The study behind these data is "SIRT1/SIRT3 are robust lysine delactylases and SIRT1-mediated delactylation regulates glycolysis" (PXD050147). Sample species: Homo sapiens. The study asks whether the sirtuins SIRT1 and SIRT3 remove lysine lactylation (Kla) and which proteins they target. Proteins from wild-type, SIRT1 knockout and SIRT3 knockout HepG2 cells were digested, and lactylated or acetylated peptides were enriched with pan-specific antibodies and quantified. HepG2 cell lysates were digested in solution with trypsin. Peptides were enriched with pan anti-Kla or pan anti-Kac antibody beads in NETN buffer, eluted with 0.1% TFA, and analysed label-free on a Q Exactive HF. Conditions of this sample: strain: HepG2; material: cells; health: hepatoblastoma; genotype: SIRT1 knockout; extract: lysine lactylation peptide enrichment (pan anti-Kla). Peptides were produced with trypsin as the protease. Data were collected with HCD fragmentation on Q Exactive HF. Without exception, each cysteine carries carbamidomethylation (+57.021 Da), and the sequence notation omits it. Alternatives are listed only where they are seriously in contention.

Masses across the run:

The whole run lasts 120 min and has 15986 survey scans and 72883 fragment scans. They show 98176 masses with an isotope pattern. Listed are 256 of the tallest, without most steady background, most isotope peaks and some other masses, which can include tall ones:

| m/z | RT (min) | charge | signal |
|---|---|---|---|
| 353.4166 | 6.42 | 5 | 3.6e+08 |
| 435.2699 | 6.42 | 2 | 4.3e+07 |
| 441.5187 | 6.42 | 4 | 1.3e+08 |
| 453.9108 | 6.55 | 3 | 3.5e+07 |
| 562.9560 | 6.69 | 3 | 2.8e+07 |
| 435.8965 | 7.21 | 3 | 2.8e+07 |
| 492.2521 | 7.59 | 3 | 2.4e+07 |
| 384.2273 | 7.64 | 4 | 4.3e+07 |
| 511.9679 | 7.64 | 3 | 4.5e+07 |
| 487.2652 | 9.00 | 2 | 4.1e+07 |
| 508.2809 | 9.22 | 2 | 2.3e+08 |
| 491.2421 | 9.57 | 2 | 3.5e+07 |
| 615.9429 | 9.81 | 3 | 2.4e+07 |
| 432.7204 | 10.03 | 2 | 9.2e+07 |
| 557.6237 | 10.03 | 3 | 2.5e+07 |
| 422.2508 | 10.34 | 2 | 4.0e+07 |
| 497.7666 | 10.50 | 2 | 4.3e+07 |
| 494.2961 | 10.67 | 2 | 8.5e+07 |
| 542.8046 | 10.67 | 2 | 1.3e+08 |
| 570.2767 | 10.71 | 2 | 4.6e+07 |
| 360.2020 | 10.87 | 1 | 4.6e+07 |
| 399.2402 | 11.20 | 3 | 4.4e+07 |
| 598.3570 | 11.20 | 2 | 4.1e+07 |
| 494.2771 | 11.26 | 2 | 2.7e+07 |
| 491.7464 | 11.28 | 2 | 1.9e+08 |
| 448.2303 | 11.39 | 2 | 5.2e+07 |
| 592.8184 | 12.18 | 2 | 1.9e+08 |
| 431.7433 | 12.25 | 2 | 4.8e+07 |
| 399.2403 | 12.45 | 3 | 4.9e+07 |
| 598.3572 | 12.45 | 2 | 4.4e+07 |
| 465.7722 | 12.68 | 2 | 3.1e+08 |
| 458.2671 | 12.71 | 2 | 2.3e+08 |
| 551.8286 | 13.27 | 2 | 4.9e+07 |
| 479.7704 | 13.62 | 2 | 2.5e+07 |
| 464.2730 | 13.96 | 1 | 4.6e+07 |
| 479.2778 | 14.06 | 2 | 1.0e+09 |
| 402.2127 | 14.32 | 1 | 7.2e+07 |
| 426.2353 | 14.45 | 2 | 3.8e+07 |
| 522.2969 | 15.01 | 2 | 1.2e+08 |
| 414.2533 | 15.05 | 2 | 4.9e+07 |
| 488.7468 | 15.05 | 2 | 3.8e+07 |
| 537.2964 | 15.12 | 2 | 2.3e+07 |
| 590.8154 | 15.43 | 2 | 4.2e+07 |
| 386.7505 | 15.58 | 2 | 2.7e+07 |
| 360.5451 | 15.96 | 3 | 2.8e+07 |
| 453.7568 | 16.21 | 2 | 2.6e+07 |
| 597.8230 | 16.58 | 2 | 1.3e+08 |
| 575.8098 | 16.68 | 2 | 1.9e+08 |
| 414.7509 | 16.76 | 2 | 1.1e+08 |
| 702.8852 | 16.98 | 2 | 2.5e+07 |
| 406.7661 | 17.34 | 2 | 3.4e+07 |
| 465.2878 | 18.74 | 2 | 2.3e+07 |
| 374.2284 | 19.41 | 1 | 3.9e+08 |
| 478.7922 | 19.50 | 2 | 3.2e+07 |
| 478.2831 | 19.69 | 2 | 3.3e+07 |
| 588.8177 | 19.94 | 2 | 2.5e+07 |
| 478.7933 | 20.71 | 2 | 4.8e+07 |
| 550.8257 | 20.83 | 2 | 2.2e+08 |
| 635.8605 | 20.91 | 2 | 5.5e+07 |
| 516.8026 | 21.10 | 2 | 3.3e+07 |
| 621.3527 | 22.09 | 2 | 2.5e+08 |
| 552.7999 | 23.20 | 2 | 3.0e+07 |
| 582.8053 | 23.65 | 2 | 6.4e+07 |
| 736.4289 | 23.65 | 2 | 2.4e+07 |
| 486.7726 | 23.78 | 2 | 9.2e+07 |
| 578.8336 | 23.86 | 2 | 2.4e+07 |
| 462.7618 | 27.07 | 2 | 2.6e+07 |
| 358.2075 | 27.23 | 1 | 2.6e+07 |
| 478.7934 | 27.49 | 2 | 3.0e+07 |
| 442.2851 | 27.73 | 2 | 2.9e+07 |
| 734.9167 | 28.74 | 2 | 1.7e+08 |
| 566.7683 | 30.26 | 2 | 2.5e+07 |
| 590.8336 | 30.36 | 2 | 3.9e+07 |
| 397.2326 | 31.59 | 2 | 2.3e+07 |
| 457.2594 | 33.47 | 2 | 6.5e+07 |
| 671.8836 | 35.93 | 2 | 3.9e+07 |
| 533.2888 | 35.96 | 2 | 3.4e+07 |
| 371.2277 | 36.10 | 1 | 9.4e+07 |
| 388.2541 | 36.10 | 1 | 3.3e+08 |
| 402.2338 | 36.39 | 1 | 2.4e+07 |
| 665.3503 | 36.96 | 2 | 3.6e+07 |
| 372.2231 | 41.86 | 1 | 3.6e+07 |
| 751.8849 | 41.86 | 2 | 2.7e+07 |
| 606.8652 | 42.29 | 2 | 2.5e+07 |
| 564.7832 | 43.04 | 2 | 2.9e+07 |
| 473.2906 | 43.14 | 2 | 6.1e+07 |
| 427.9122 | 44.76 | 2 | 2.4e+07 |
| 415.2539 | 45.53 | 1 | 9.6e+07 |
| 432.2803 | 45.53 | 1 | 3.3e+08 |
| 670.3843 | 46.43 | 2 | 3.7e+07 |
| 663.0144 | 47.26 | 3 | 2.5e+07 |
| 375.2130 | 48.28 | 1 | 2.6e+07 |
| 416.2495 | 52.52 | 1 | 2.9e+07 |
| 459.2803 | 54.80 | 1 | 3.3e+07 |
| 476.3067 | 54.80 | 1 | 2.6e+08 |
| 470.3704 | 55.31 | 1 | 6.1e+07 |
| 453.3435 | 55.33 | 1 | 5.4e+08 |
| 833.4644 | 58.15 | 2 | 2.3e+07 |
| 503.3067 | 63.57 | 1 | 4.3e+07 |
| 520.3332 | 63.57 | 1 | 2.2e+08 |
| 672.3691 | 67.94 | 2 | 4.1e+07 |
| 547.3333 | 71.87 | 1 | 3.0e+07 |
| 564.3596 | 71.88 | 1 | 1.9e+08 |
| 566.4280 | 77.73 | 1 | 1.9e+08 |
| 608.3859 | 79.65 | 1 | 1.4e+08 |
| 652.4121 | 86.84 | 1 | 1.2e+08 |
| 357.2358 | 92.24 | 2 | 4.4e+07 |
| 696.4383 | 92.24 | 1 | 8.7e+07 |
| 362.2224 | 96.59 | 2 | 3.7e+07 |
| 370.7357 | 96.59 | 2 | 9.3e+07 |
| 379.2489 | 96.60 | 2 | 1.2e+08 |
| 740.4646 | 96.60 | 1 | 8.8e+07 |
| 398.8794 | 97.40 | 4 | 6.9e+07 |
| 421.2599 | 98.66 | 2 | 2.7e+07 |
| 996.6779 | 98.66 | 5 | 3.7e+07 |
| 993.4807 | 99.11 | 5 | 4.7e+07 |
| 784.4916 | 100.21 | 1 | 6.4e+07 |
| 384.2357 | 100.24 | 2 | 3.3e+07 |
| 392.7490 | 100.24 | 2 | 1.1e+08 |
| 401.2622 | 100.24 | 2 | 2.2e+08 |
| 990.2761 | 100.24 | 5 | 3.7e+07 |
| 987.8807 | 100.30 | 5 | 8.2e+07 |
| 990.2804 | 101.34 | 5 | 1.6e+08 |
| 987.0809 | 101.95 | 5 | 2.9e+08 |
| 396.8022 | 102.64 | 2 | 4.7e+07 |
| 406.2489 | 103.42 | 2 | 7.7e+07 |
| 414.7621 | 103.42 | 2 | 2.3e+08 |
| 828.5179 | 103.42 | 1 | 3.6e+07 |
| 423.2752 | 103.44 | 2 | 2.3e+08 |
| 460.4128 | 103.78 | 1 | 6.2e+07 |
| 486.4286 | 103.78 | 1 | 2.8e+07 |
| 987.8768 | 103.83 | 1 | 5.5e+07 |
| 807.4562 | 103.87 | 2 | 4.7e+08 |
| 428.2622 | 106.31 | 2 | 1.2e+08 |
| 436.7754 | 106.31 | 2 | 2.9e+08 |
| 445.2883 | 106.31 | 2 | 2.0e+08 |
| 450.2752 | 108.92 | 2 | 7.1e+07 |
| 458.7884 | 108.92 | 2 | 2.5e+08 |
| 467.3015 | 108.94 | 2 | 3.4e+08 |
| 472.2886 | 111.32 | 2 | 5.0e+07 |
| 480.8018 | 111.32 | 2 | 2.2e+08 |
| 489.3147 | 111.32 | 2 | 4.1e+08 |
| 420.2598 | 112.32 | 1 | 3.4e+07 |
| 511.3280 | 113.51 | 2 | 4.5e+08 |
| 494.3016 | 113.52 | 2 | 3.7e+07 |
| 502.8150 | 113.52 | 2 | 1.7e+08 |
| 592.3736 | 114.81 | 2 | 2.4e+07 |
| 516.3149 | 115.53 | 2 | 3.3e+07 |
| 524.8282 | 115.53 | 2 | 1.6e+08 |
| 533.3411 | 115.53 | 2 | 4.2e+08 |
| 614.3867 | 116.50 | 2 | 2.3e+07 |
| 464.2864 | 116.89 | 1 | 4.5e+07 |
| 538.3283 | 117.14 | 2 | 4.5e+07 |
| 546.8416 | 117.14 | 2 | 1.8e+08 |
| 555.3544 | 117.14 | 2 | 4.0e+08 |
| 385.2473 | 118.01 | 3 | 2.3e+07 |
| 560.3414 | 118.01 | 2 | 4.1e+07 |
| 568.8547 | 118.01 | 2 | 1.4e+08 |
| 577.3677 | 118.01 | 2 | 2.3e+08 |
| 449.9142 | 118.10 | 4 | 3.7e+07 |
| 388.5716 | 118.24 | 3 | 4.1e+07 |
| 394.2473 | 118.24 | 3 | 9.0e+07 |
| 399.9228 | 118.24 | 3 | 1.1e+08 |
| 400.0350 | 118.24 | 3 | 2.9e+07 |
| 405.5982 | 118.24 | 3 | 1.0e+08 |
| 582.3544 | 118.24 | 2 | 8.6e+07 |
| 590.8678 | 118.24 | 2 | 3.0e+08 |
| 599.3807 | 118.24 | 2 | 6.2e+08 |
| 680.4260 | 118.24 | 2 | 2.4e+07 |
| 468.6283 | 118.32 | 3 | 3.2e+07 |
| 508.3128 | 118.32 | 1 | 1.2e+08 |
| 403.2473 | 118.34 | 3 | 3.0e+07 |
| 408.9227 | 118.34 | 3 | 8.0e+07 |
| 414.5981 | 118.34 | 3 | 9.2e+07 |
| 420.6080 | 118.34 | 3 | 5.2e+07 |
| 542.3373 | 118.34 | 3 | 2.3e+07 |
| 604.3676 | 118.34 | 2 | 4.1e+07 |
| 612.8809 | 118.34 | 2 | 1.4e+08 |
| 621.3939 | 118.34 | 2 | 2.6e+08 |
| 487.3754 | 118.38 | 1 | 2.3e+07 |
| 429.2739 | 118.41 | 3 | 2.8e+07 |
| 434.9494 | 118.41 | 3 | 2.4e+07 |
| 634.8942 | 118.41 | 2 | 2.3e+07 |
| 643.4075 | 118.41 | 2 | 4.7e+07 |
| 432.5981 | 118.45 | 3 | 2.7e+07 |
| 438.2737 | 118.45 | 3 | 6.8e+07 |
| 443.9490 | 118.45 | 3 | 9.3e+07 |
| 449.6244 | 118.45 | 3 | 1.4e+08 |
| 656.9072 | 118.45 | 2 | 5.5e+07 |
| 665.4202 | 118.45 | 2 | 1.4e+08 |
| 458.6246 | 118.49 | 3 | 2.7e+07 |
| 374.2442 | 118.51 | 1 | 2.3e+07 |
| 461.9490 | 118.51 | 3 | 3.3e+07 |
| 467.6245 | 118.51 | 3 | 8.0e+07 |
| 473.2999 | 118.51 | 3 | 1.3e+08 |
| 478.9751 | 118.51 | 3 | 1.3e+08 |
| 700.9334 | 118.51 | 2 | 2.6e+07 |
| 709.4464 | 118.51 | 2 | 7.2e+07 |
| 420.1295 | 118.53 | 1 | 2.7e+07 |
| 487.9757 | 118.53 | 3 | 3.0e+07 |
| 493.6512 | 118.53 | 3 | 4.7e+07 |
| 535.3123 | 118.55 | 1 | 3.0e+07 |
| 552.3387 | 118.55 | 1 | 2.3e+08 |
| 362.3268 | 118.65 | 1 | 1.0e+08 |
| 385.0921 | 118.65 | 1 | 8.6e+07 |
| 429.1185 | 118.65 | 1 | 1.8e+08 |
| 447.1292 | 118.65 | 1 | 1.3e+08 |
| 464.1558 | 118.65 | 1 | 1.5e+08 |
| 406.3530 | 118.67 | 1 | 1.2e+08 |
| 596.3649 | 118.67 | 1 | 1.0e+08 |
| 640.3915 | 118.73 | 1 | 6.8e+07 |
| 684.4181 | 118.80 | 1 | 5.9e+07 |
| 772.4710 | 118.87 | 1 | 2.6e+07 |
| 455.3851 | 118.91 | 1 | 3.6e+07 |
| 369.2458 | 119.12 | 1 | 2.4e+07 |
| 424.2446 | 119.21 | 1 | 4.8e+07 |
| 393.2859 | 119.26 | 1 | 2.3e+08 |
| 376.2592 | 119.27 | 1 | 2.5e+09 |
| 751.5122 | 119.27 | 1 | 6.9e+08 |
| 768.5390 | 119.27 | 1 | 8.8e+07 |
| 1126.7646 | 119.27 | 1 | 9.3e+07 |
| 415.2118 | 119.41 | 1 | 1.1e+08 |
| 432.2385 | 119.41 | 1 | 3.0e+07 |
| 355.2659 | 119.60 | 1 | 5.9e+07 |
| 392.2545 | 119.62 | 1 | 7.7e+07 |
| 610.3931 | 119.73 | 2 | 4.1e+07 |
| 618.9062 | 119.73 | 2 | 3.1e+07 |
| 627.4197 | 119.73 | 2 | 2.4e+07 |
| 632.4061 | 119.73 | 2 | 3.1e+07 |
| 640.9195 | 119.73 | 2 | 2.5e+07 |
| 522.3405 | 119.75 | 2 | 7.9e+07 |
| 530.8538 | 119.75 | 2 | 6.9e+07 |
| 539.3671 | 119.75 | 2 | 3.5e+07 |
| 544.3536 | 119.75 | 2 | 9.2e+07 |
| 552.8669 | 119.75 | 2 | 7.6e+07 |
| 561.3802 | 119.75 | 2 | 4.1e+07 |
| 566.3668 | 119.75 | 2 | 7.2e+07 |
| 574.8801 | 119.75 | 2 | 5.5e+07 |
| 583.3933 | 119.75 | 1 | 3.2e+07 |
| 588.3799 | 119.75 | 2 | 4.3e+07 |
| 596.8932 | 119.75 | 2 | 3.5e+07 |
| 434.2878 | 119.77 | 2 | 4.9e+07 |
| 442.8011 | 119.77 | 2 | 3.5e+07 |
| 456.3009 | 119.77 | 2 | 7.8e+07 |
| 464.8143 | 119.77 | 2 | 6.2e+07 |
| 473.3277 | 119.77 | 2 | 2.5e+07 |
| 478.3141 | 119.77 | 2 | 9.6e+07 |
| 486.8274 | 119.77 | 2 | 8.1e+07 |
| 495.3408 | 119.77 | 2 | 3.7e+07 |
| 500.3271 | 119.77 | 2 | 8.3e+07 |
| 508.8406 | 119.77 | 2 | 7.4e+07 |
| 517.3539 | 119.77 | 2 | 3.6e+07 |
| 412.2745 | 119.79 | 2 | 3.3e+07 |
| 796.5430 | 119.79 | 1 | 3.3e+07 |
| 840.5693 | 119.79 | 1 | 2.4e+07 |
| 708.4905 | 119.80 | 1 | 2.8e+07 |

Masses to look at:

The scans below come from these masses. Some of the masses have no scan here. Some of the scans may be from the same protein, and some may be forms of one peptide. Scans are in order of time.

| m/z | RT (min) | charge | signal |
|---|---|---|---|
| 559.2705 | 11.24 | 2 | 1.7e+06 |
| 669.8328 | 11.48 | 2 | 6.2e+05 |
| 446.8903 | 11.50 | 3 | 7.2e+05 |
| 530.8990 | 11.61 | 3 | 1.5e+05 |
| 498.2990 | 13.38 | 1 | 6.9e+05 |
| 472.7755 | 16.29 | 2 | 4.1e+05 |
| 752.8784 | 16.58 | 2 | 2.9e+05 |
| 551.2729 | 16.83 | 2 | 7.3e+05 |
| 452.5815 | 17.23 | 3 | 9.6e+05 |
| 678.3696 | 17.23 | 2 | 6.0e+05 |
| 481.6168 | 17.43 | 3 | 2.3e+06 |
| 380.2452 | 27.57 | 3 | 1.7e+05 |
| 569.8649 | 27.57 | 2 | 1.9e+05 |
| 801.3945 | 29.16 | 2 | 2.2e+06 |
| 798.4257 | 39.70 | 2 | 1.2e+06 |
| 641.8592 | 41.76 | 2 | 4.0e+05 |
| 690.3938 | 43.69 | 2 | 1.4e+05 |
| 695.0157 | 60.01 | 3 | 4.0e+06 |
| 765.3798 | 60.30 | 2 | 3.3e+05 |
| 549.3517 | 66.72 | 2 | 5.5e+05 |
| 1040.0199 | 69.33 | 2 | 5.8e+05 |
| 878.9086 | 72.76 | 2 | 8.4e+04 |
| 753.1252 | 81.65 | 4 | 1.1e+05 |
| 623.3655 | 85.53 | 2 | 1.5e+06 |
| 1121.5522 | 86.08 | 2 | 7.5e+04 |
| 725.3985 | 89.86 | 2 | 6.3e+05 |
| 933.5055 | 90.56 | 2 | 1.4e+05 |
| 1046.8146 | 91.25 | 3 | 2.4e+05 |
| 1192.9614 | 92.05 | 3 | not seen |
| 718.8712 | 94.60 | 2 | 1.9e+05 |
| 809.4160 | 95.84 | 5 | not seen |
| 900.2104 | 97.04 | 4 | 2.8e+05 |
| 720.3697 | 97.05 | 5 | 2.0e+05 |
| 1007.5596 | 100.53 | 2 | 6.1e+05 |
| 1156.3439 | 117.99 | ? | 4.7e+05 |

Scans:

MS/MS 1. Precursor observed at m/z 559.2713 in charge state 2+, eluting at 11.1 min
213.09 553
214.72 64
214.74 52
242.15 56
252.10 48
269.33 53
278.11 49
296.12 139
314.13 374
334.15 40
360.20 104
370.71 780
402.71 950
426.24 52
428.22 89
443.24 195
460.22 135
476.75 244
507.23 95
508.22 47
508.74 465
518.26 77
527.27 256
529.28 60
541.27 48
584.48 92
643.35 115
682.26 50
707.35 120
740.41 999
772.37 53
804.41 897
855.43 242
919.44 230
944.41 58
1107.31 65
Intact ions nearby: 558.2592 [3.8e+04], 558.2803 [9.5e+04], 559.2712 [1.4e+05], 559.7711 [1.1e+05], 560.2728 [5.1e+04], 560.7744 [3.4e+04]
Candidate peptides:
1. TPDPK[Lactyl]M[Oxidation]NAR, probability 90%
Peaks accounted for: internal-PD (213.09); b3-H2O (296.12); b3 (314.13); y3 (360.20); y6-CH4SO^2 (370.71); y6^2 (402.71); y4-CH4SO (443.24); y7^2 (460.22); y8-CH4SO^2 (476.75); y4 (507.23); y8^2 (508.74); parent-CH4SO^2 (527.27); y5-CH4SO (643.35); y5 (707.35); y6-CH4SO (740.41); y6 (804.41); y7-CH4SO (855.43); y7 (919.44)

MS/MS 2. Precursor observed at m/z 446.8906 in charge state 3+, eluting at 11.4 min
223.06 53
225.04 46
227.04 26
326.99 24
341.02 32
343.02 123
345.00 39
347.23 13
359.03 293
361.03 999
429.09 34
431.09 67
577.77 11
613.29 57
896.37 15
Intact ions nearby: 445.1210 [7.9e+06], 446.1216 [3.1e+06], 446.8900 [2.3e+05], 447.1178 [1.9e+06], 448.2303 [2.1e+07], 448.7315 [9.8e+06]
Candidate peptides:
1. IADREDEYK[Lactyl]K, probability 35%
2. something unlisted, probability 65%
Peaks accounted for: y2 (347.23); y8^2 (577.77); y9^2 (613.29)

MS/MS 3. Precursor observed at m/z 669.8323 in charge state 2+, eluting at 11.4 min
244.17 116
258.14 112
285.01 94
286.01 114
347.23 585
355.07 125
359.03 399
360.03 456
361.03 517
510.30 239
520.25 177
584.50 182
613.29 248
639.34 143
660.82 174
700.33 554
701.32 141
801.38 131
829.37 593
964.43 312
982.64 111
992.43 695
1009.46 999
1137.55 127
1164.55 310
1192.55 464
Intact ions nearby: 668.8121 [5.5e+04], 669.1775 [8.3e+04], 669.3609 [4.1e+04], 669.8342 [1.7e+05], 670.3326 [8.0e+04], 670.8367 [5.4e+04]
Candidate peptides:
1. IADREDEYK[Lactyl]K, probability 75%
2. something unlisted, probability 25%
Peaks accounted for: y2 (347.23); y3 (510.30); y7^2 (520.25); y9^2 (613.29); y4 (639.34); parent-H2O^2 (660.82); b6 (700.33); a7 (801.38); b7 (829.37); a8 (964.43); b8 (992.43); a9 (1164.55); b9 (1192.55)

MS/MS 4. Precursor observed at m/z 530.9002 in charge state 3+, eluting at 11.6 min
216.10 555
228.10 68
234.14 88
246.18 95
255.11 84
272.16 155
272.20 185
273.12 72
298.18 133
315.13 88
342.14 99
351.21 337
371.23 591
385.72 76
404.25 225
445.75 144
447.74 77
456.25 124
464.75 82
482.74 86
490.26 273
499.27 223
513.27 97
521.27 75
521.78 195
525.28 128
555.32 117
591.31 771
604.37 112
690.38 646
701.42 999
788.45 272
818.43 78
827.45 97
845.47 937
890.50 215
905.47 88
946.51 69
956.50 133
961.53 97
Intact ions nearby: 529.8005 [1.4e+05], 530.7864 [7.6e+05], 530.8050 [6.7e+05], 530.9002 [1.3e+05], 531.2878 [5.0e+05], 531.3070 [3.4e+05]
Candidate peptides:
1. GCSEDHSGLDAK[Lactyl]SR, probability 35%
2. something unlisted, probability 65%
Peaks accounted for: y7 (818.43); y8 (905.47)

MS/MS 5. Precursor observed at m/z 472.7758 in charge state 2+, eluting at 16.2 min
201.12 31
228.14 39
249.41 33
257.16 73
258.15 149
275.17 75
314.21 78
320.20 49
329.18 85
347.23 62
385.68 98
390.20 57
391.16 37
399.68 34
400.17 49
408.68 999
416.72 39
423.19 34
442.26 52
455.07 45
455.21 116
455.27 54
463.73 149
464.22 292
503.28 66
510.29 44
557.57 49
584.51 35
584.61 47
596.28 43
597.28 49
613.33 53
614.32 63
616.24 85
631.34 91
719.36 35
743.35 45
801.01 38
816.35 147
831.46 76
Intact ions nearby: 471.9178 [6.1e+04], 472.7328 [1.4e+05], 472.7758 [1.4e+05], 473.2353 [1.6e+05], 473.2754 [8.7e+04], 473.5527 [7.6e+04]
Candidate peptides:
1. LK[Lactyl]QLDQK, probability 90%
Peaks accounted for: y2-H2O (257.16); y2-NH3 (258.15); y2 (275.17); b2 (314.21); y3 (390.20); b3 (442.26); y4 (503.28); y5-H2O (613.33); y5-NH3 (614.32); y5 (631.34); y6 (831.46)

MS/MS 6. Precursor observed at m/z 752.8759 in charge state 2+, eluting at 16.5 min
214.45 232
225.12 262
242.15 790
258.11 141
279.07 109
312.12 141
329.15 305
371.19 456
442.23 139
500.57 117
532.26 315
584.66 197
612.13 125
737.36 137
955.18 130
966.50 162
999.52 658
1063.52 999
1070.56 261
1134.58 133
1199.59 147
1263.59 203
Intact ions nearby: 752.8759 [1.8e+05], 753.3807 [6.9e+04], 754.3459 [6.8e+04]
Candidate peptides:
1. LQEAPSAASQM[Oxidation]K[Lactyl]R, probability 40%
2. something unlisted, probability 60%
Peaks accounted for: b2-NH3 (225.12); b2 (242.15); internal-QE (258.11); internal-QEA (329.15); b3 (371.19); b4 (442.23); y9^2 (532.26); y5 (737.36); y9-CH4SO (999.52); y9 (1063.52); y10-CH4SO (1070.56); y11 (1263.59)

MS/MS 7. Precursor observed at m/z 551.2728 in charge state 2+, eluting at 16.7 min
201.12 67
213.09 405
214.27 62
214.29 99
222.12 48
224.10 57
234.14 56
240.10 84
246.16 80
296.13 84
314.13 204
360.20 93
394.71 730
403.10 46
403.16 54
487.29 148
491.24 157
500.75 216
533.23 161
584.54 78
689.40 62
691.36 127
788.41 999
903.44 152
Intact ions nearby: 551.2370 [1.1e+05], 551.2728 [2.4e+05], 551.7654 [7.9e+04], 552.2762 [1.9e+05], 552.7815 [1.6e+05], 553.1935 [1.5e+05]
Relative to scan 1, this peptide measures about 16.00 Da lighter. Shared peaks include that scan's b3 and y3. Moved by the same mass, divided by the ion's charge: that scan's y4 to 491.24, y5 to 691.36, y6 to 788.41, y6^2 to 394.71, y7 to 903.44.
Candidate peptides:
1. TPDPK[Lactyl]MNAR, probability 75%
2. something unlisted, probability 25%
Peaks accounted for: internal-PD (213.09); y2 (246.16); b3-H2O (296.13); b3 (314.13); y3 (360.20); y6^2 (394.71); y4 (491.24); y8^2 (500.75); y5 (691.36); y6 (788.41); y7 (903.44)

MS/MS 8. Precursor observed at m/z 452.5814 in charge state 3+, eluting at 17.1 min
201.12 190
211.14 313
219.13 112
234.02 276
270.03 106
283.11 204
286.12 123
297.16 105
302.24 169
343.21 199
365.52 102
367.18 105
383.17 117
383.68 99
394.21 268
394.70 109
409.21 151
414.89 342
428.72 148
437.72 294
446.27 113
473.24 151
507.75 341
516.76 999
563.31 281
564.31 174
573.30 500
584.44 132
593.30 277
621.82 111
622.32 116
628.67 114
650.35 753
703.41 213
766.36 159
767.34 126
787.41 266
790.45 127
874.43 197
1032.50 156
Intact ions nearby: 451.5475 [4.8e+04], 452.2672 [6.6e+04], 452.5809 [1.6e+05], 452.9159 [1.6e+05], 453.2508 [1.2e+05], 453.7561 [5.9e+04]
Candidate peptides:
1. LPISASHSSK[Lactyl]TR, probability 65%
2. something unlisted, probability 35%
Peaks accounted for: internal-IS (201.12); b2 (211.14); internal-SASH (383.17); y6^2 (394.21); y11^3 (414.89); y7-H2O^2 (428.72); y7^2 (437.72); y8^2 (473.24); y9-H2O^2 (507.75); y9^2 (516.76); y4 (563.31); y10^2 (573.30); internal-PISASH (593.30); y11^2 (621.82); y11^2 13C (622.32); y5 (650.35); y6 (787.41); y7 (874.43); y9 (1032.50)

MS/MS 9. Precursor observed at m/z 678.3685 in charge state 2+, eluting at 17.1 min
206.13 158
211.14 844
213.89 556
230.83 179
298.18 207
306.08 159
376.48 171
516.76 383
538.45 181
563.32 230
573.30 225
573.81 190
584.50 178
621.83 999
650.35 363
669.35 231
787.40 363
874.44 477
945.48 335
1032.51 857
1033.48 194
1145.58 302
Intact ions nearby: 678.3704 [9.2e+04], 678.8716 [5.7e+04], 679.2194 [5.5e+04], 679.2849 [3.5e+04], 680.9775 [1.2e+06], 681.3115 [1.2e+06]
Candidate peptides:
1. LPISASHSSK[Lactyl]TR, probability 75%
2. something unlisted, probability 25%
Peaks accounted for: b2 (211.14); internal-PIS (298.18); y9^2 (516.76); y4 (563.32); y10^2 (573.30); y11^2 (621.83); y5 (650.35); parent-H2O^2 (669.35); y6 (787.40); y7 (874.44); y8 (945.48); y9 (1032.51); y10 (1145.58)

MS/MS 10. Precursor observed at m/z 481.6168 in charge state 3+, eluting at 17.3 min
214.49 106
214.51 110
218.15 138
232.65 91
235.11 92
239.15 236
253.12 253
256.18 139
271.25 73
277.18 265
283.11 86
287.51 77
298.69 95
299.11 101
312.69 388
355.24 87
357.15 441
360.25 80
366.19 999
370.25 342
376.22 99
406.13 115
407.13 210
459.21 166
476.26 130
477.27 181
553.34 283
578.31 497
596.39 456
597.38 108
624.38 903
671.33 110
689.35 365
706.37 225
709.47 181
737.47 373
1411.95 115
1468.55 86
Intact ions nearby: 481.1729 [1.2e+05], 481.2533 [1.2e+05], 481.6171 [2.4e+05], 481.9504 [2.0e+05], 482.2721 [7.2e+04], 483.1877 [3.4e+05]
Candidate peptides:
1. VRPK[Lactyl]ALQTTGTAK, probability 75%
2. something unlisted, probability 25%
Peaks accounted for: y2 (218.15); b2-NH3 (239.15); b2 (256.18); b4^2 (277.18); b5^2 (312.69); y4 (376.22); y5 (477.27); b4 (553.34); y6 (578.31); a5 (596.39); b5 (624.38); y7-NH3 (689.35); y7 (706.37); a6 (709.47); b6 (737.47)

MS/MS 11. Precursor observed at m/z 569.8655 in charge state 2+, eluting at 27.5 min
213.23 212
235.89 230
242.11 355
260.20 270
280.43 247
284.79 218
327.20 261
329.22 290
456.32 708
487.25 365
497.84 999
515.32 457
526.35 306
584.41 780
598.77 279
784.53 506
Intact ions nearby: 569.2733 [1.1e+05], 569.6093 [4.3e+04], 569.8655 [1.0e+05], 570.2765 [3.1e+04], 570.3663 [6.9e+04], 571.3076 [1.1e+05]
Candidate peptides:
1. SGPIK[Lactyl]KPVLK, probability 90%
Peaks accounted for: b3 (242.11); y2 (260.20); internal-K[Lactyl]K (329.22); y4 (456.32); y8^2 (497.84); y9^2 (526.35); y5 (584.41); y6 (784.53)

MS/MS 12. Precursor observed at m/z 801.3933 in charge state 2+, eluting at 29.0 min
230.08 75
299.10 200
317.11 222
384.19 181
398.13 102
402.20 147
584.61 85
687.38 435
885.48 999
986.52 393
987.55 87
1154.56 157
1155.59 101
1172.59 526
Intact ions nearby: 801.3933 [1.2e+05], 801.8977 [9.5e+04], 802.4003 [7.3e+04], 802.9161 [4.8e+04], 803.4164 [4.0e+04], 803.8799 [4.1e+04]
Candidate peptides:
1. GGDSIGETPTPGASK[Lactyl]R, probability 40%
2. something unlisted, probability 60%
Peaks accounted for: b3 (230.08); b4-H2O (299.10); b4 (317.11); y6 (687.38); y8 (885.48); y9 (986.52); y11 (1172.59)

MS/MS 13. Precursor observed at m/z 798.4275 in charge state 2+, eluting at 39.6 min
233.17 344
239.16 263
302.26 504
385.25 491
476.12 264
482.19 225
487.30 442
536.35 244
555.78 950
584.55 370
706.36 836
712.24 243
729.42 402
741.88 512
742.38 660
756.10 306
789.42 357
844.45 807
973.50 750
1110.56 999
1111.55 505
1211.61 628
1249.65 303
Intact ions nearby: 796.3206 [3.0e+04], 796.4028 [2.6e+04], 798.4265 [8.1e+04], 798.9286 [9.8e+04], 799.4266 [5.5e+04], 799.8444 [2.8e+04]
Candidate peptides:
1. IAK[Lactyl]THEDIEAQIR, probability 75%
2. something unlisted, probability 25%
Peaks accounted for: b3 (385.25); y4 (487.30); y9^2 (555.78); y11^2 (706.36); y6 (729.42); y12^2 (741.88); y12^2 13C (742.38); parent-H2O^2 (789.42); y7 (844.45); y8 (973.50); y9 (1110.56); y10 (1211.61)

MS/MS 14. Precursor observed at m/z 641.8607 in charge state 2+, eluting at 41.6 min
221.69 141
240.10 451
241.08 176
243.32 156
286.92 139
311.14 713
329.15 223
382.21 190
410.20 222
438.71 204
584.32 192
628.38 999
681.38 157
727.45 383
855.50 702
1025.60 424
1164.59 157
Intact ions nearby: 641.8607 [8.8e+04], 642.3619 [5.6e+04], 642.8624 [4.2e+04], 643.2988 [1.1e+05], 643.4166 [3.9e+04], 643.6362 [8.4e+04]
Candidate peptides:
1. EQAVQVPVK[Lactyl]GR, probability 90%
Peaks accounted for: b2-H2O (240.10); b2-NH3 (241.08); b3-H2O (311.14); b3 (329.15); b4-H2O (410.20); y5 (628.38); y6 (727.45); y7 (855.50); y9 (1025.60)

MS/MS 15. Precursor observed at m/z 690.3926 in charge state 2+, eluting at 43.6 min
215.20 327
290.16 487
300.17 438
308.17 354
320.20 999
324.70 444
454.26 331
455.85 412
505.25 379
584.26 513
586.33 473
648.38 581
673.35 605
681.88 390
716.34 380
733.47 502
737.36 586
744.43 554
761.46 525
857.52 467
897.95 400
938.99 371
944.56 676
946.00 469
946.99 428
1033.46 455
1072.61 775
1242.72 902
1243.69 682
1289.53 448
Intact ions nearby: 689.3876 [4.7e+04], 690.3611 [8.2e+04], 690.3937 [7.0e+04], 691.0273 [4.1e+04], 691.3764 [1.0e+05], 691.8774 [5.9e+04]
Candidate peptides:
1. HGLQSLGK[Lactyl]VAAAR, probability 40%
2. something unlisted, probability 60%
Peaks accounted for: b3-H2O (290.16); y3-NH3 (300.17); b3 (308.17); b5-H2O (505.25); parent-NH3^2 (681.88); y7 (744.43); y8 (857.52); y9 (944.56); y10 (1072.61); y12 (1242.72)

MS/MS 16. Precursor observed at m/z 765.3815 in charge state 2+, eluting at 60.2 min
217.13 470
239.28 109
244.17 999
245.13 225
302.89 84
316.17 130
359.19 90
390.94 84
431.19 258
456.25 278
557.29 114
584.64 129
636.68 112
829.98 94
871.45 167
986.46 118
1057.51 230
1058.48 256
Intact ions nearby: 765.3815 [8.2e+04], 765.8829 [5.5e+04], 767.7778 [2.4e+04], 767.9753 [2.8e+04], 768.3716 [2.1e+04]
Candidate peptides:
1. LDPFADGGK[Lactyl]TPDPK, probability 75%
2. something unlisted, probability 25%
Peaks accounted for: internal-PF-CO (217.13); y2 (244.17); internal-PF (245.13); internal-PFA (316.17); y3 (359.19); internal-DPFA (431.19); y4 (456.25); y5 (557.29); y8 (871.45); y9 (986.46); y10 (1057.51)

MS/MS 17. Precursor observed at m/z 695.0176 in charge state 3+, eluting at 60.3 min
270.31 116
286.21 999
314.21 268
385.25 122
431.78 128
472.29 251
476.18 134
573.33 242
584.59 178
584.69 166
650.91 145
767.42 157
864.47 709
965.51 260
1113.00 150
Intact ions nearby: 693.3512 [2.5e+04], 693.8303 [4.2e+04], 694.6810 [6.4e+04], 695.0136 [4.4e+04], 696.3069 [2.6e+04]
Candidate peptides:
1. K[Lactyl]LSSWDQAETPGHTPSLR as its M+1 isotope, probability 40%
2. something unlisted, probability 60%
Peaks accounted for: a2 (286.21); b2 (314.21); y4 (472.29); internal-SSWD (476.18); y5 (573.33); y7 (767.42); y8 (864.47); y9 (965.51)

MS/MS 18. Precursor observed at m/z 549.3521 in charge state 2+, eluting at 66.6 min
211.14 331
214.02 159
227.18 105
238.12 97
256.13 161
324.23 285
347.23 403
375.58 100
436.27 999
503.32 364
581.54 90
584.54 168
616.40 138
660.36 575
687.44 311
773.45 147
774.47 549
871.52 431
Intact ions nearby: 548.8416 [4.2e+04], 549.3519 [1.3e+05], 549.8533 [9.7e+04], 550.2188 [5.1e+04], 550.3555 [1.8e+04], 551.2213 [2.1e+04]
Candidate peptides:
1. LLPSALGVK[Lactyl]K, probability 80%
2. LLPSALGVKK[Lactyl], probability 5%
Too few site-determining ions to place the modification firmly.
Fragments explained for the first candidate: internal-LP (211.14); b2 (227.18); internal-PSA-H2O (238.12); internal-PSA (256.13); b3 (324.23); y2 (347.23); y8^2 (436.27); y4 (503.32); y5 (616.40); y6 (687.44); y7 (774.47); y8 (871.52)

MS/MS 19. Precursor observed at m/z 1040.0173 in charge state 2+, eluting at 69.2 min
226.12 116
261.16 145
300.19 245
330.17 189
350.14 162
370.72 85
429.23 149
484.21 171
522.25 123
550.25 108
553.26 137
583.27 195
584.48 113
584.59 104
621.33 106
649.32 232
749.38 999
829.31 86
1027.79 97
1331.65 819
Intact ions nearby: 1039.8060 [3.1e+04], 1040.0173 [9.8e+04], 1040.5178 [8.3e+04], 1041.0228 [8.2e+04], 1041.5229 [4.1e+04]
Candidate peptides:
1. VK[Lactyl]EGYVPQEEVPVYENK, probability 40%
2. something unlisted, probability 60%
Peaks accounted for: internal-PQ (226.12); y2 (261.16); b2 (300.19); internal-K[Lactyl]E (330.17); internal-EGY (350.14); b3 (429.23); internal-PQEE (484.21); internal-K[Lactyl]EGY (550.25); y4 (553.26); internal-PQEEV (583.27); a5 (621.33); b5 (649.32); y6 (749.38); y11 (1331.65)

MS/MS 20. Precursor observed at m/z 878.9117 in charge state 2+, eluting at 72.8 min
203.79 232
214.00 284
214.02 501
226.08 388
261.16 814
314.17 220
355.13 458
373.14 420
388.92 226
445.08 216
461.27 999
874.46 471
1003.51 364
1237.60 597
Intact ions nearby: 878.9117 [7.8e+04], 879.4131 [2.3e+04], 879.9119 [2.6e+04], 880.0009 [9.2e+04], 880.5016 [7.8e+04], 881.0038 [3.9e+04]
Candidate peptides:
1. ENEFSFEDNAIK[Lactyl]GGK, probability 40%
2. something unlisted, probability 60%
Peaks accounted for: b2-H2O (226.08); y3 (261.16); b3-H2O (355.13); b3 (373.14); y4 (461.27); y8 (874.46); y9 (1003.51); y11 (1237.60)

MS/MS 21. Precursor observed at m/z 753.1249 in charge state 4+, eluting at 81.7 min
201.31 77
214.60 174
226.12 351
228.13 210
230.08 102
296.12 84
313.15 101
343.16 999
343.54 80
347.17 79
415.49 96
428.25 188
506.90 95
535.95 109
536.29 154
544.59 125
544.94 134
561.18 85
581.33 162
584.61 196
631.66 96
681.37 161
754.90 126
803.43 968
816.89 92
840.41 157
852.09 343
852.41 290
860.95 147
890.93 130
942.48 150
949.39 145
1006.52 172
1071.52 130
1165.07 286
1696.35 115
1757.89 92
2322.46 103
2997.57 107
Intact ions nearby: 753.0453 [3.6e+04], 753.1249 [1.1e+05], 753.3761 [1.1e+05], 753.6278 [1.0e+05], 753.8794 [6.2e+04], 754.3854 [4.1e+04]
Candidate peptides:
1. LNDIPQSTEQYDPFAEHRPPK[Lactyl]IADR, probability 40%
2. something unlisted, probability 60%
Peaks accounted for: internal-PQ (226.12); b2 (228.13); internal-ND (230.08); internal-PQS (313.15); b3 (343.16); y13^3 (535.95); y13^3 13C (536.29); y9^2 (581.33); y12^2 (754.90); y13^2 (803.43); y21^3 (852.09); b8-NH3 (852.41); y14^2 (860.95); y15^2 (942.48); y16^2 (1006.52); y19^2 (1165.07)

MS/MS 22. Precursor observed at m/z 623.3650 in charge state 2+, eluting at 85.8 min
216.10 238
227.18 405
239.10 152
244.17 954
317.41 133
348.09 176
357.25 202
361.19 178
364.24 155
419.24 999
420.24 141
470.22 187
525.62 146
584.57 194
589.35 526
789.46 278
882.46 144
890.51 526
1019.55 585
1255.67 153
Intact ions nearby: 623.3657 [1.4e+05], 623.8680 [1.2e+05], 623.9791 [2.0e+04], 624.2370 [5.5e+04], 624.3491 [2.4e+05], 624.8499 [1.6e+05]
Candidate peptides:
1. LLETK[Lactyl]GIPFR, probability 90%
Peaks accounted for: b2 (227.18); y3 (419.24); y5 (589.35); y6 (789.46); y7 (890.51); y8 (1019.55)

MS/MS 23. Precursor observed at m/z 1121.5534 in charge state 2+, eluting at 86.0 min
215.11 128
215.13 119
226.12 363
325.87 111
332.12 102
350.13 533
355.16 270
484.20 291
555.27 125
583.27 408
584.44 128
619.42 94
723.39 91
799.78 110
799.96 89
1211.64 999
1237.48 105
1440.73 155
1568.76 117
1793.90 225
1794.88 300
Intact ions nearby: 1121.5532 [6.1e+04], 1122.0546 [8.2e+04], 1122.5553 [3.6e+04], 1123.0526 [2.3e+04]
Candidate peptides:
1. EGYVPQEEVPVYENK[Lactyl]YVK, probability 35%
2. something unlisted, probability 65%
Peaks accounted for: internal-PQ (226.12); b3-H2O (332.12); b3 (350.13); internal-PQE (355.16); internal-PQEE (484.20); internal-PQEEV (583.27); y5 (723.39); y9 (1211.64); y12 (1568.76); y14 (1793.90)

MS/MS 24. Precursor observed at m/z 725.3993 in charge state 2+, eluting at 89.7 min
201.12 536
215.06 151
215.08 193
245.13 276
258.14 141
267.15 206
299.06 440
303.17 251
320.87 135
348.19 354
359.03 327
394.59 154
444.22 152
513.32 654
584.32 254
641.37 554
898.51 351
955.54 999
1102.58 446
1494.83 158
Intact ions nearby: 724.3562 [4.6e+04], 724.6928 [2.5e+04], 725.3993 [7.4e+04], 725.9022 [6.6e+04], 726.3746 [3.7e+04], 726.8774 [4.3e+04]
Candidate peptides:
1. SLFFGGK[Lactyl]GAPLQR, probability 75%
2. something unlisted, probability 25%
Peaks accounted for: b2 (201.12); y2 (303.17); b3 (348.19); y4 (513.32); y6 (641.37); y8 (898.51); y9 (955.54); y10 (1102.58)

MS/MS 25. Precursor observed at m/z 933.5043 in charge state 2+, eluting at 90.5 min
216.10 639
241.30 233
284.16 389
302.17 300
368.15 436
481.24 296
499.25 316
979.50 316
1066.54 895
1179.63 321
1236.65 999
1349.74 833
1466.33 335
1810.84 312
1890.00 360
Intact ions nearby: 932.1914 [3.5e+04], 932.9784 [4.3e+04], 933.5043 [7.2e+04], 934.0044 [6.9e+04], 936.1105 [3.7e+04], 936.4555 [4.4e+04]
Candidate peptides:
1. SQTSILGLSSK[Lactyl]NNFVAK, probability 35%
2. something unlisted, probability 65%
Peaks accounted for: b2 (216.10); internal-TSI-H2O (284.16); internal-TSI (302.17); b5-H2O (499.25); y9 (1066.54); y10 (1179.63); y11 (1236.65); y12 (1349.74)

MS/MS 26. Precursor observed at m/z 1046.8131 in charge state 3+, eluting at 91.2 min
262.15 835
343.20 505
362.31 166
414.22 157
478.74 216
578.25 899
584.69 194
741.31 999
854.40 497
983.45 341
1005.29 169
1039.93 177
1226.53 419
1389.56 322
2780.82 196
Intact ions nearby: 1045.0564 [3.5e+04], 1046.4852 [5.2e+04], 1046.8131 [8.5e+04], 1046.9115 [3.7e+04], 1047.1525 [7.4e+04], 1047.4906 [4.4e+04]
Candidate peptides:
1. K[Lactyl]AALDEAQGVGLDSTGYYDQEIYGGSDSR as its M+1 isotope, probability 40%
2. something unlisted, probability 60%
Peaks accounted for: y2 (262.15); b3 (343.20); b9^2 (478.74); y6 (578.25); y7 (741.31); y8 (854.40); y9 (983.45); y11 (1226.53)

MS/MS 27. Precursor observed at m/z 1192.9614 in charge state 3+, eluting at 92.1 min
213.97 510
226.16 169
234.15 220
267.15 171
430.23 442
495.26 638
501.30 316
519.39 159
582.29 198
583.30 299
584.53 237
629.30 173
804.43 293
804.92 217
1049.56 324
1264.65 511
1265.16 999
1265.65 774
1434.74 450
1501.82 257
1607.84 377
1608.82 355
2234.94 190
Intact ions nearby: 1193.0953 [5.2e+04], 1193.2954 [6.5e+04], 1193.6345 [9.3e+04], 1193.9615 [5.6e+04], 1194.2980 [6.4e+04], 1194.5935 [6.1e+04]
Candidate peptides:
1. FFK[Lactyl]SKPELPPGLSPEATAPVTPSRPEGGEPGLSK, probability 35%
2. something unlisted, probability 65%
Peaks accounted for: y2 (234.15); a2 (267.15); b3 (495.26); y5 (501.30); b4 (582.29); b8 (1049.56); y26^2 (1264.65); y26^2 13C (1265.16); y16 (1607.84)

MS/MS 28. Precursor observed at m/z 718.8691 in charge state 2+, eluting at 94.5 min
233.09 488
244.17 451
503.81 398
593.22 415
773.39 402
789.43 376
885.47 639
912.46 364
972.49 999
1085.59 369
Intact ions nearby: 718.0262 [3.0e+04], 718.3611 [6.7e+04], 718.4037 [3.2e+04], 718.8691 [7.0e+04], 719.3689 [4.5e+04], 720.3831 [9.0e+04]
Candidate peptides:
1. YSTLSLFDK[Lactyl]YK, probability 25%
2. YSTLSLFDKYK[Lactyl], probability 10%
3. something unlisted, probability 65%
Too few site-determining ions to place the modification firmly.
Fragments explained for the first candidate: b2-H2O (233.09); y6 (885.47); y7 (972.49); y8 (1085.59)

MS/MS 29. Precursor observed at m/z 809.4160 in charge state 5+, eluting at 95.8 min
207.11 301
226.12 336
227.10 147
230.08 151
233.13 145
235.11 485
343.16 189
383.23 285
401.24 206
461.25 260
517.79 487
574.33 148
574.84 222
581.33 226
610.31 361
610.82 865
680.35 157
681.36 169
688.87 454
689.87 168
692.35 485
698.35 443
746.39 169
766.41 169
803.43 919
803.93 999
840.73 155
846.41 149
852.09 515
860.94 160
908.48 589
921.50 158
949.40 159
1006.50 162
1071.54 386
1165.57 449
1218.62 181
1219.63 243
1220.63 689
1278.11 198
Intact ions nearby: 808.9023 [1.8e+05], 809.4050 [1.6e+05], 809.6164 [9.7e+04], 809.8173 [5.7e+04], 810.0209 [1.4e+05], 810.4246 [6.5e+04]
Candidate peptides:
1. KPGYHAPVALLNDIPQSTEQYDPFAEHRPPK[Lactyl]IADR, probability 35%
2. something unlisted, probability 65%
Peaks accounted for: internal-LND (343.16); b11^3 (383.23); b9^2 (461.25); b10^2 (517.79); b11^2 (574.33); y9^2 (581.33); b13-NH3^2 (680.35); y11^2 (681.36); b13^2 (688.87); y12-NH3^2 (746.39); y13^2 (803.43); y13^2 13C (803.93); y21^3 (852.09); y14^2 (860.94); b9 (921.50); y16^2 (1006.50); b20-H2O^2 (1071.54); b22^2 (1219.63)

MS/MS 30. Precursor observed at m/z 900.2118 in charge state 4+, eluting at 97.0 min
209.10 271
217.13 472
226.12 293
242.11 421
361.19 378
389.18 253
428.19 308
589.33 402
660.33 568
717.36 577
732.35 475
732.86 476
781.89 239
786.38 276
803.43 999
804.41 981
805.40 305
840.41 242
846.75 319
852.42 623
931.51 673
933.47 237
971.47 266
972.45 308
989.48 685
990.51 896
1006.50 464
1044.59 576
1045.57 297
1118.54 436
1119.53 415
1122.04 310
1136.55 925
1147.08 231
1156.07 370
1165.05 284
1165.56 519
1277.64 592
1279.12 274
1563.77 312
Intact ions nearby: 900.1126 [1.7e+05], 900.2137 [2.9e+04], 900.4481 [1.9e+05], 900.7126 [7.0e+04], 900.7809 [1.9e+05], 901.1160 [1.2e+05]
Candidate peptides:
1. HAPVALLNDIPQSTEQYDPFAEHRPPK[Lactyl]IADR, probability 40%
2. something unlisted, probability 60%
Peaks accounted for: b2 (209.10); y3 (361.19); y13^2 (803.43); y14-NH3^2 (852.42); b9 (931.51); y15-H2O^2 (933.47); y16^2 (1006.50); b10 (1044.59); y19-H2O^2 (1156.07); y19^2 (1165.05); y19^2 13C (1165.56); y21^2 (1277.64); b23-NH3^2 (1279.12)

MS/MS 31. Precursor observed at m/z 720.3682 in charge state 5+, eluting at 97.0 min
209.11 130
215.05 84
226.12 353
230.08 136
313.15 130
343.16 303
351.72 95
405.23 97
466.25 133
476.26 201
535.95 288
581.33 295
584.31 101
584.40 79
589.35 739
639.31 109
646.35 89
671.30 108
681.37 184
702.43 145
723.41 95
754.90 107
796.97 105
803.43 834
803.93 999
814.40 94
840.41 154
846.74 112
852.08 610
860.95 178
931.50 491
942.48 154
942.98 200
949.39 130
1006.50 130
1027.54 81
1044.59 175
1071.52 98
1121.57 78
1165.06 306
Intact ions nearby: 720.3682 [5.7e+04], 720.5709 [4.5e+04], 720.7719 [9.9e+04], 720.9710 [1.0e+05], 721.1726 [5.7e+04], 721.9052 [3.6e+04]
Candidate peptides:
1. HAPVALLNDIPQSTEQYDPFAEHRPPK[Lactyl]IADR, probability 90%
Peaks accounted for: b2 (209.11); internal-PQ (226.12); internal-ND (230.08); internal-PQS (313.15); internal-LND (343.16); b7^2 (351.72); b4 (405.23); b9^2 (466.25); b5 (476.26); y13^3 (535.95); y9^2 (581.33); b6 (589.35); internal-PQSTEQ (671.30); y11^2 (681.37); b7 (702.43); y12^2 (754.90); y13^2 (803.43); y13^2 13C (803.93); y21^3 (852.08); y14^2 (860.95); b9 (931.50); y15^2 (942.48); y15^2 13C (942.98); y16^2 (1006.50); b10 (1044.59); y18^2 (1121.57); y19^2 (1165.06)

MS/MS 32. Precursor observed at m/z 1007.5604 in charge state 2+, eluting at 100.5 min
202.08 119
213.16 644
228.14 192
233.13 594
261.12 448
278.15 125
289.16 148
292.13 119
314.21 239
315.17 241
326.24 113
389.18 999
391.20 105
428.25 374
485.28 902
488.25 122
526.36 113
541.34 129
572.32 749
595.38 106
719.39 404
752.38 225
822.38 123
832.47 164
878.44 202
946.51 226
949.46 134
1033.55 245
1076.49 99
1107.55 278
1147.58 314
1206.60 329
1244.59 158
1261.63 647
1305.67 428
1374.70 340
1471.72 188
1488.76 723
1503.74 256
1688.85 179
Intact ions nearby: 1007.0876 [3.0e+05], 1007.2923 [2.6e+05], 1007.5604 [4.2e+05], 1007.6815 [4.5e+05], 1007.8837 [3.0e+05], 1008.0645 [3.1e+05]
Candidate peptides:
1. LVLK[Lactyl]NLNNSNLFSPVNR, probability 75%
2. something unlisted, probability 25%
Peaks accounted for: internal-NS (202.08); b2 (213.16); internal-NL (228.14); y2 (289.16); internal-LK[Lactyl] (314.21); internal-K[Lactyl]N (315.17); b3 (326.24); internal-LK[Lactyl]N (428.25); y4 (485.28); b4 (526.36); internal-LK[Lactyl]NL (541.34); y5 (572.32); y6 (719.39); y7 (832.47); y8 (946.51); y9 (1033.55); y11-NH3 (1244.59); y11 (1261.63); y13-NH3 (1471.72); y13 (1488.76)

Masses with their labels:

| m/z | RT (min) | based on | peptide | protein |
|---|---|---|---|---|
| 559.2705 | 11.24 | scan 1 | TPDPK[Lactyl]M[Oxidation]NAR | SF3B1 |
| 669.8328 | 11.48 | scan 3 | IADREDEYK[Lactyl]K (uncertain) | SF3B1, if the peptide is right |
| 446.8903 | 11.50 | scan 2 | IADREDEYK[Lactyl]K (only a guess) | SF3B1, if the peptide is right |
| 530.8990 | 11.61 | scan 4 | GCSEDHSGLDAK[Lactyl]SR (only a guess) | PRRC2B, if the peptide is right |
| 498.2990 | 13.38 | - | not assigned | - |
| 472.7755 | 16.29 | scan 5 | LK[Lactyl]QLDQK | PRRC2B |
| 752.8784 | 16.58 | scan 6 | LQEAPSAASQM[Oxidation]K[Lactyl]R (only a guess) | PRRC2B, if the peptide is right |
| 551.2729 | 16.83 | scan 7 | TPDPK[Lactyl]MNAR (uncertain) | SF3B1, if the peptide is right |
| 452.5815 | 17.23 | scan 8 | LPISASHSSK[Lactyl]TR (uncertain) | NUP98, if the peptide is right |
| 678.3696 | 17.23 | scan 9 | LPISASHSSK[Lactyl]TR (uncertain) | NUP98, if the peptide is right |
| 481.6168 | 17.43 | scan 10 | VRPK[Lactyl]ALQTTGTAK (uncertain) | NUP98, if the peptide is right |
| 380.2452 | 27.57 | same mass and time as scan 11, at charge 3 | SGPIK[Lactyl]KPVLK | PRRC2B |
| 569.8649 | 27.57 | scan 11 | SGPIK[Lactyl]KPVLK | PRRC2B |
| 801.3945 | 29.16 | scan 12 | GGDSIGETPTPGASK[Lactyl]R (only a guess) | SF3B1, if the peptide is right |
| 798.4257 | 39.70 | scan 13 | IAK[Lactyl]THEDIEAQIR (uncertain) | SF3B1, if the peptide is right |
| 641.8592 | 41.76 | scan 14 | EQAVQVPVK[Lactyl]GR | PRRC2B |
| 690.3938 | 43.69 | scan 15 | HGLQSLGK[Lactyl]VAAAR (only a guess) | PRRC2B, if the peptide is right |
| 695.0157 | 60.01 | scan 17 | K[Lactyl]LSSWDQAETPGHTPSLR as its M+1 isotope (only a guess) | SF3B1, if the peptide is right |
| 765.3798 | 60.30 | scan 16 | LDPFADGGK[Lactyl]TPDPK (uncertain) | SF3B1, if the peptide is right |
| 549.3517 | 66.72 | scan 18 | LLPSALGVK[Lactyl]K (site uncertain) | CHD3 |
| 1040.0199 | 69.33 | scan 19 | VK[Lactyl]EGYVPQEEVPVYENK (only a guess) | PYM1, if the peptide is right |
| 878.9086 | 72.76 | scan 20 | ENEFSFEDNAIK[Lactyl]GGK (only a guess) | CHD3, if the peptide is right |
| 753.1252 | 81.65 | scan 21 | LNDIPQSTEQYDPFAEHRPPK[Lactyl]IADR (only a guess) | SF3B1, if the peptide is right |
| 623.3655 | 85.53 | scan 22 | LLETK[Lactyl]GIPFR | ZNF462 |
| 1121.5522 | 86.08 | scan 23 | EGYVPQEEVPVYENK[Lactyl]YVK (only a guess) | PYM1, if the peptide is right |
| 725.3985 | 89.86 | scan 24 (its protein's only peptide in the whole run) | SLFFGGK[Lactyl]GAPLQR (uncertain) | ANKZF1, if the peptide is right (rests on one peptide) |
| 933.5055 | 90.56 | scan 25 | SQTSILGLSSK[Lactyl]NNFVAK (only a guess) | ZNF462, if the peptide is right |
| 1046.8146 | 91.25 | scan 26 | K[Lactyl]AALDEAQGVGLDSTGYYDQEIYGGSDSR as its M+1 isotope (only a guess) | SF3B1, if the peptide is right |
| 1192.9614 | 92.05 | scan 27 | FFK[Lactyl]SKPELPPGLSPEATAPVTPSRPEGGEPGLSK (only a guess) | PYM1, if the peptide is right |
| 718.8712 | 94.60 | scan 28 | YSTLSLFDK[Lactyl]YK (only a guess) | PRRC2B, if the peptide is right |
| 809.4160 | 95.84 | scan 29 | KPGYHAPVALLNDIPQSTEQYDPFAEHRPPK[Lactyl]IADR (only a guess) | SF3B1, if the peptide is right |
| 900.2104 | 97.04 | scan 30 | HAPVALLNDIPQSTEQYDPFAEHRPPK[Lactyl]IADR (only a guess) | SF3B1, if the peptide is right |
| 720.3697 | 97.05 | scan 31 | HAPVALLNDIPQSTEQYDPFAEHRPPK[Lactyl]IADR | SF3B1 |
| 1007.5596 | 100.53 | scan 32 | LVLK[Lactyl]NLNNSNLFSPVNR (uncertain) | NUP98, if the peptide is right |
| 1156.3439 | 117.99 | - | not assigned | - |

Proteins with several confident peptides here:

- Scans 1 and 31: 2 peptides of Splicing factor 3B subunit 1 (SF3B1, O75533). These scans cover residues 85-115 and 142-150 of its 1304 residues. Scans 2, 3, 7, 12, 13, 16, 17, 21, 26, 29 and 30 may belong here too.
- Scans 5, 11 and 14: 3 peptides of Protein PRRC2B (PRRC2B, Q5JSZ5). These scans cover residues 529-535, 939-948 and 1582-1592 of its 2229 residues. Scans 4, 6, 15 and 28 may belong here too.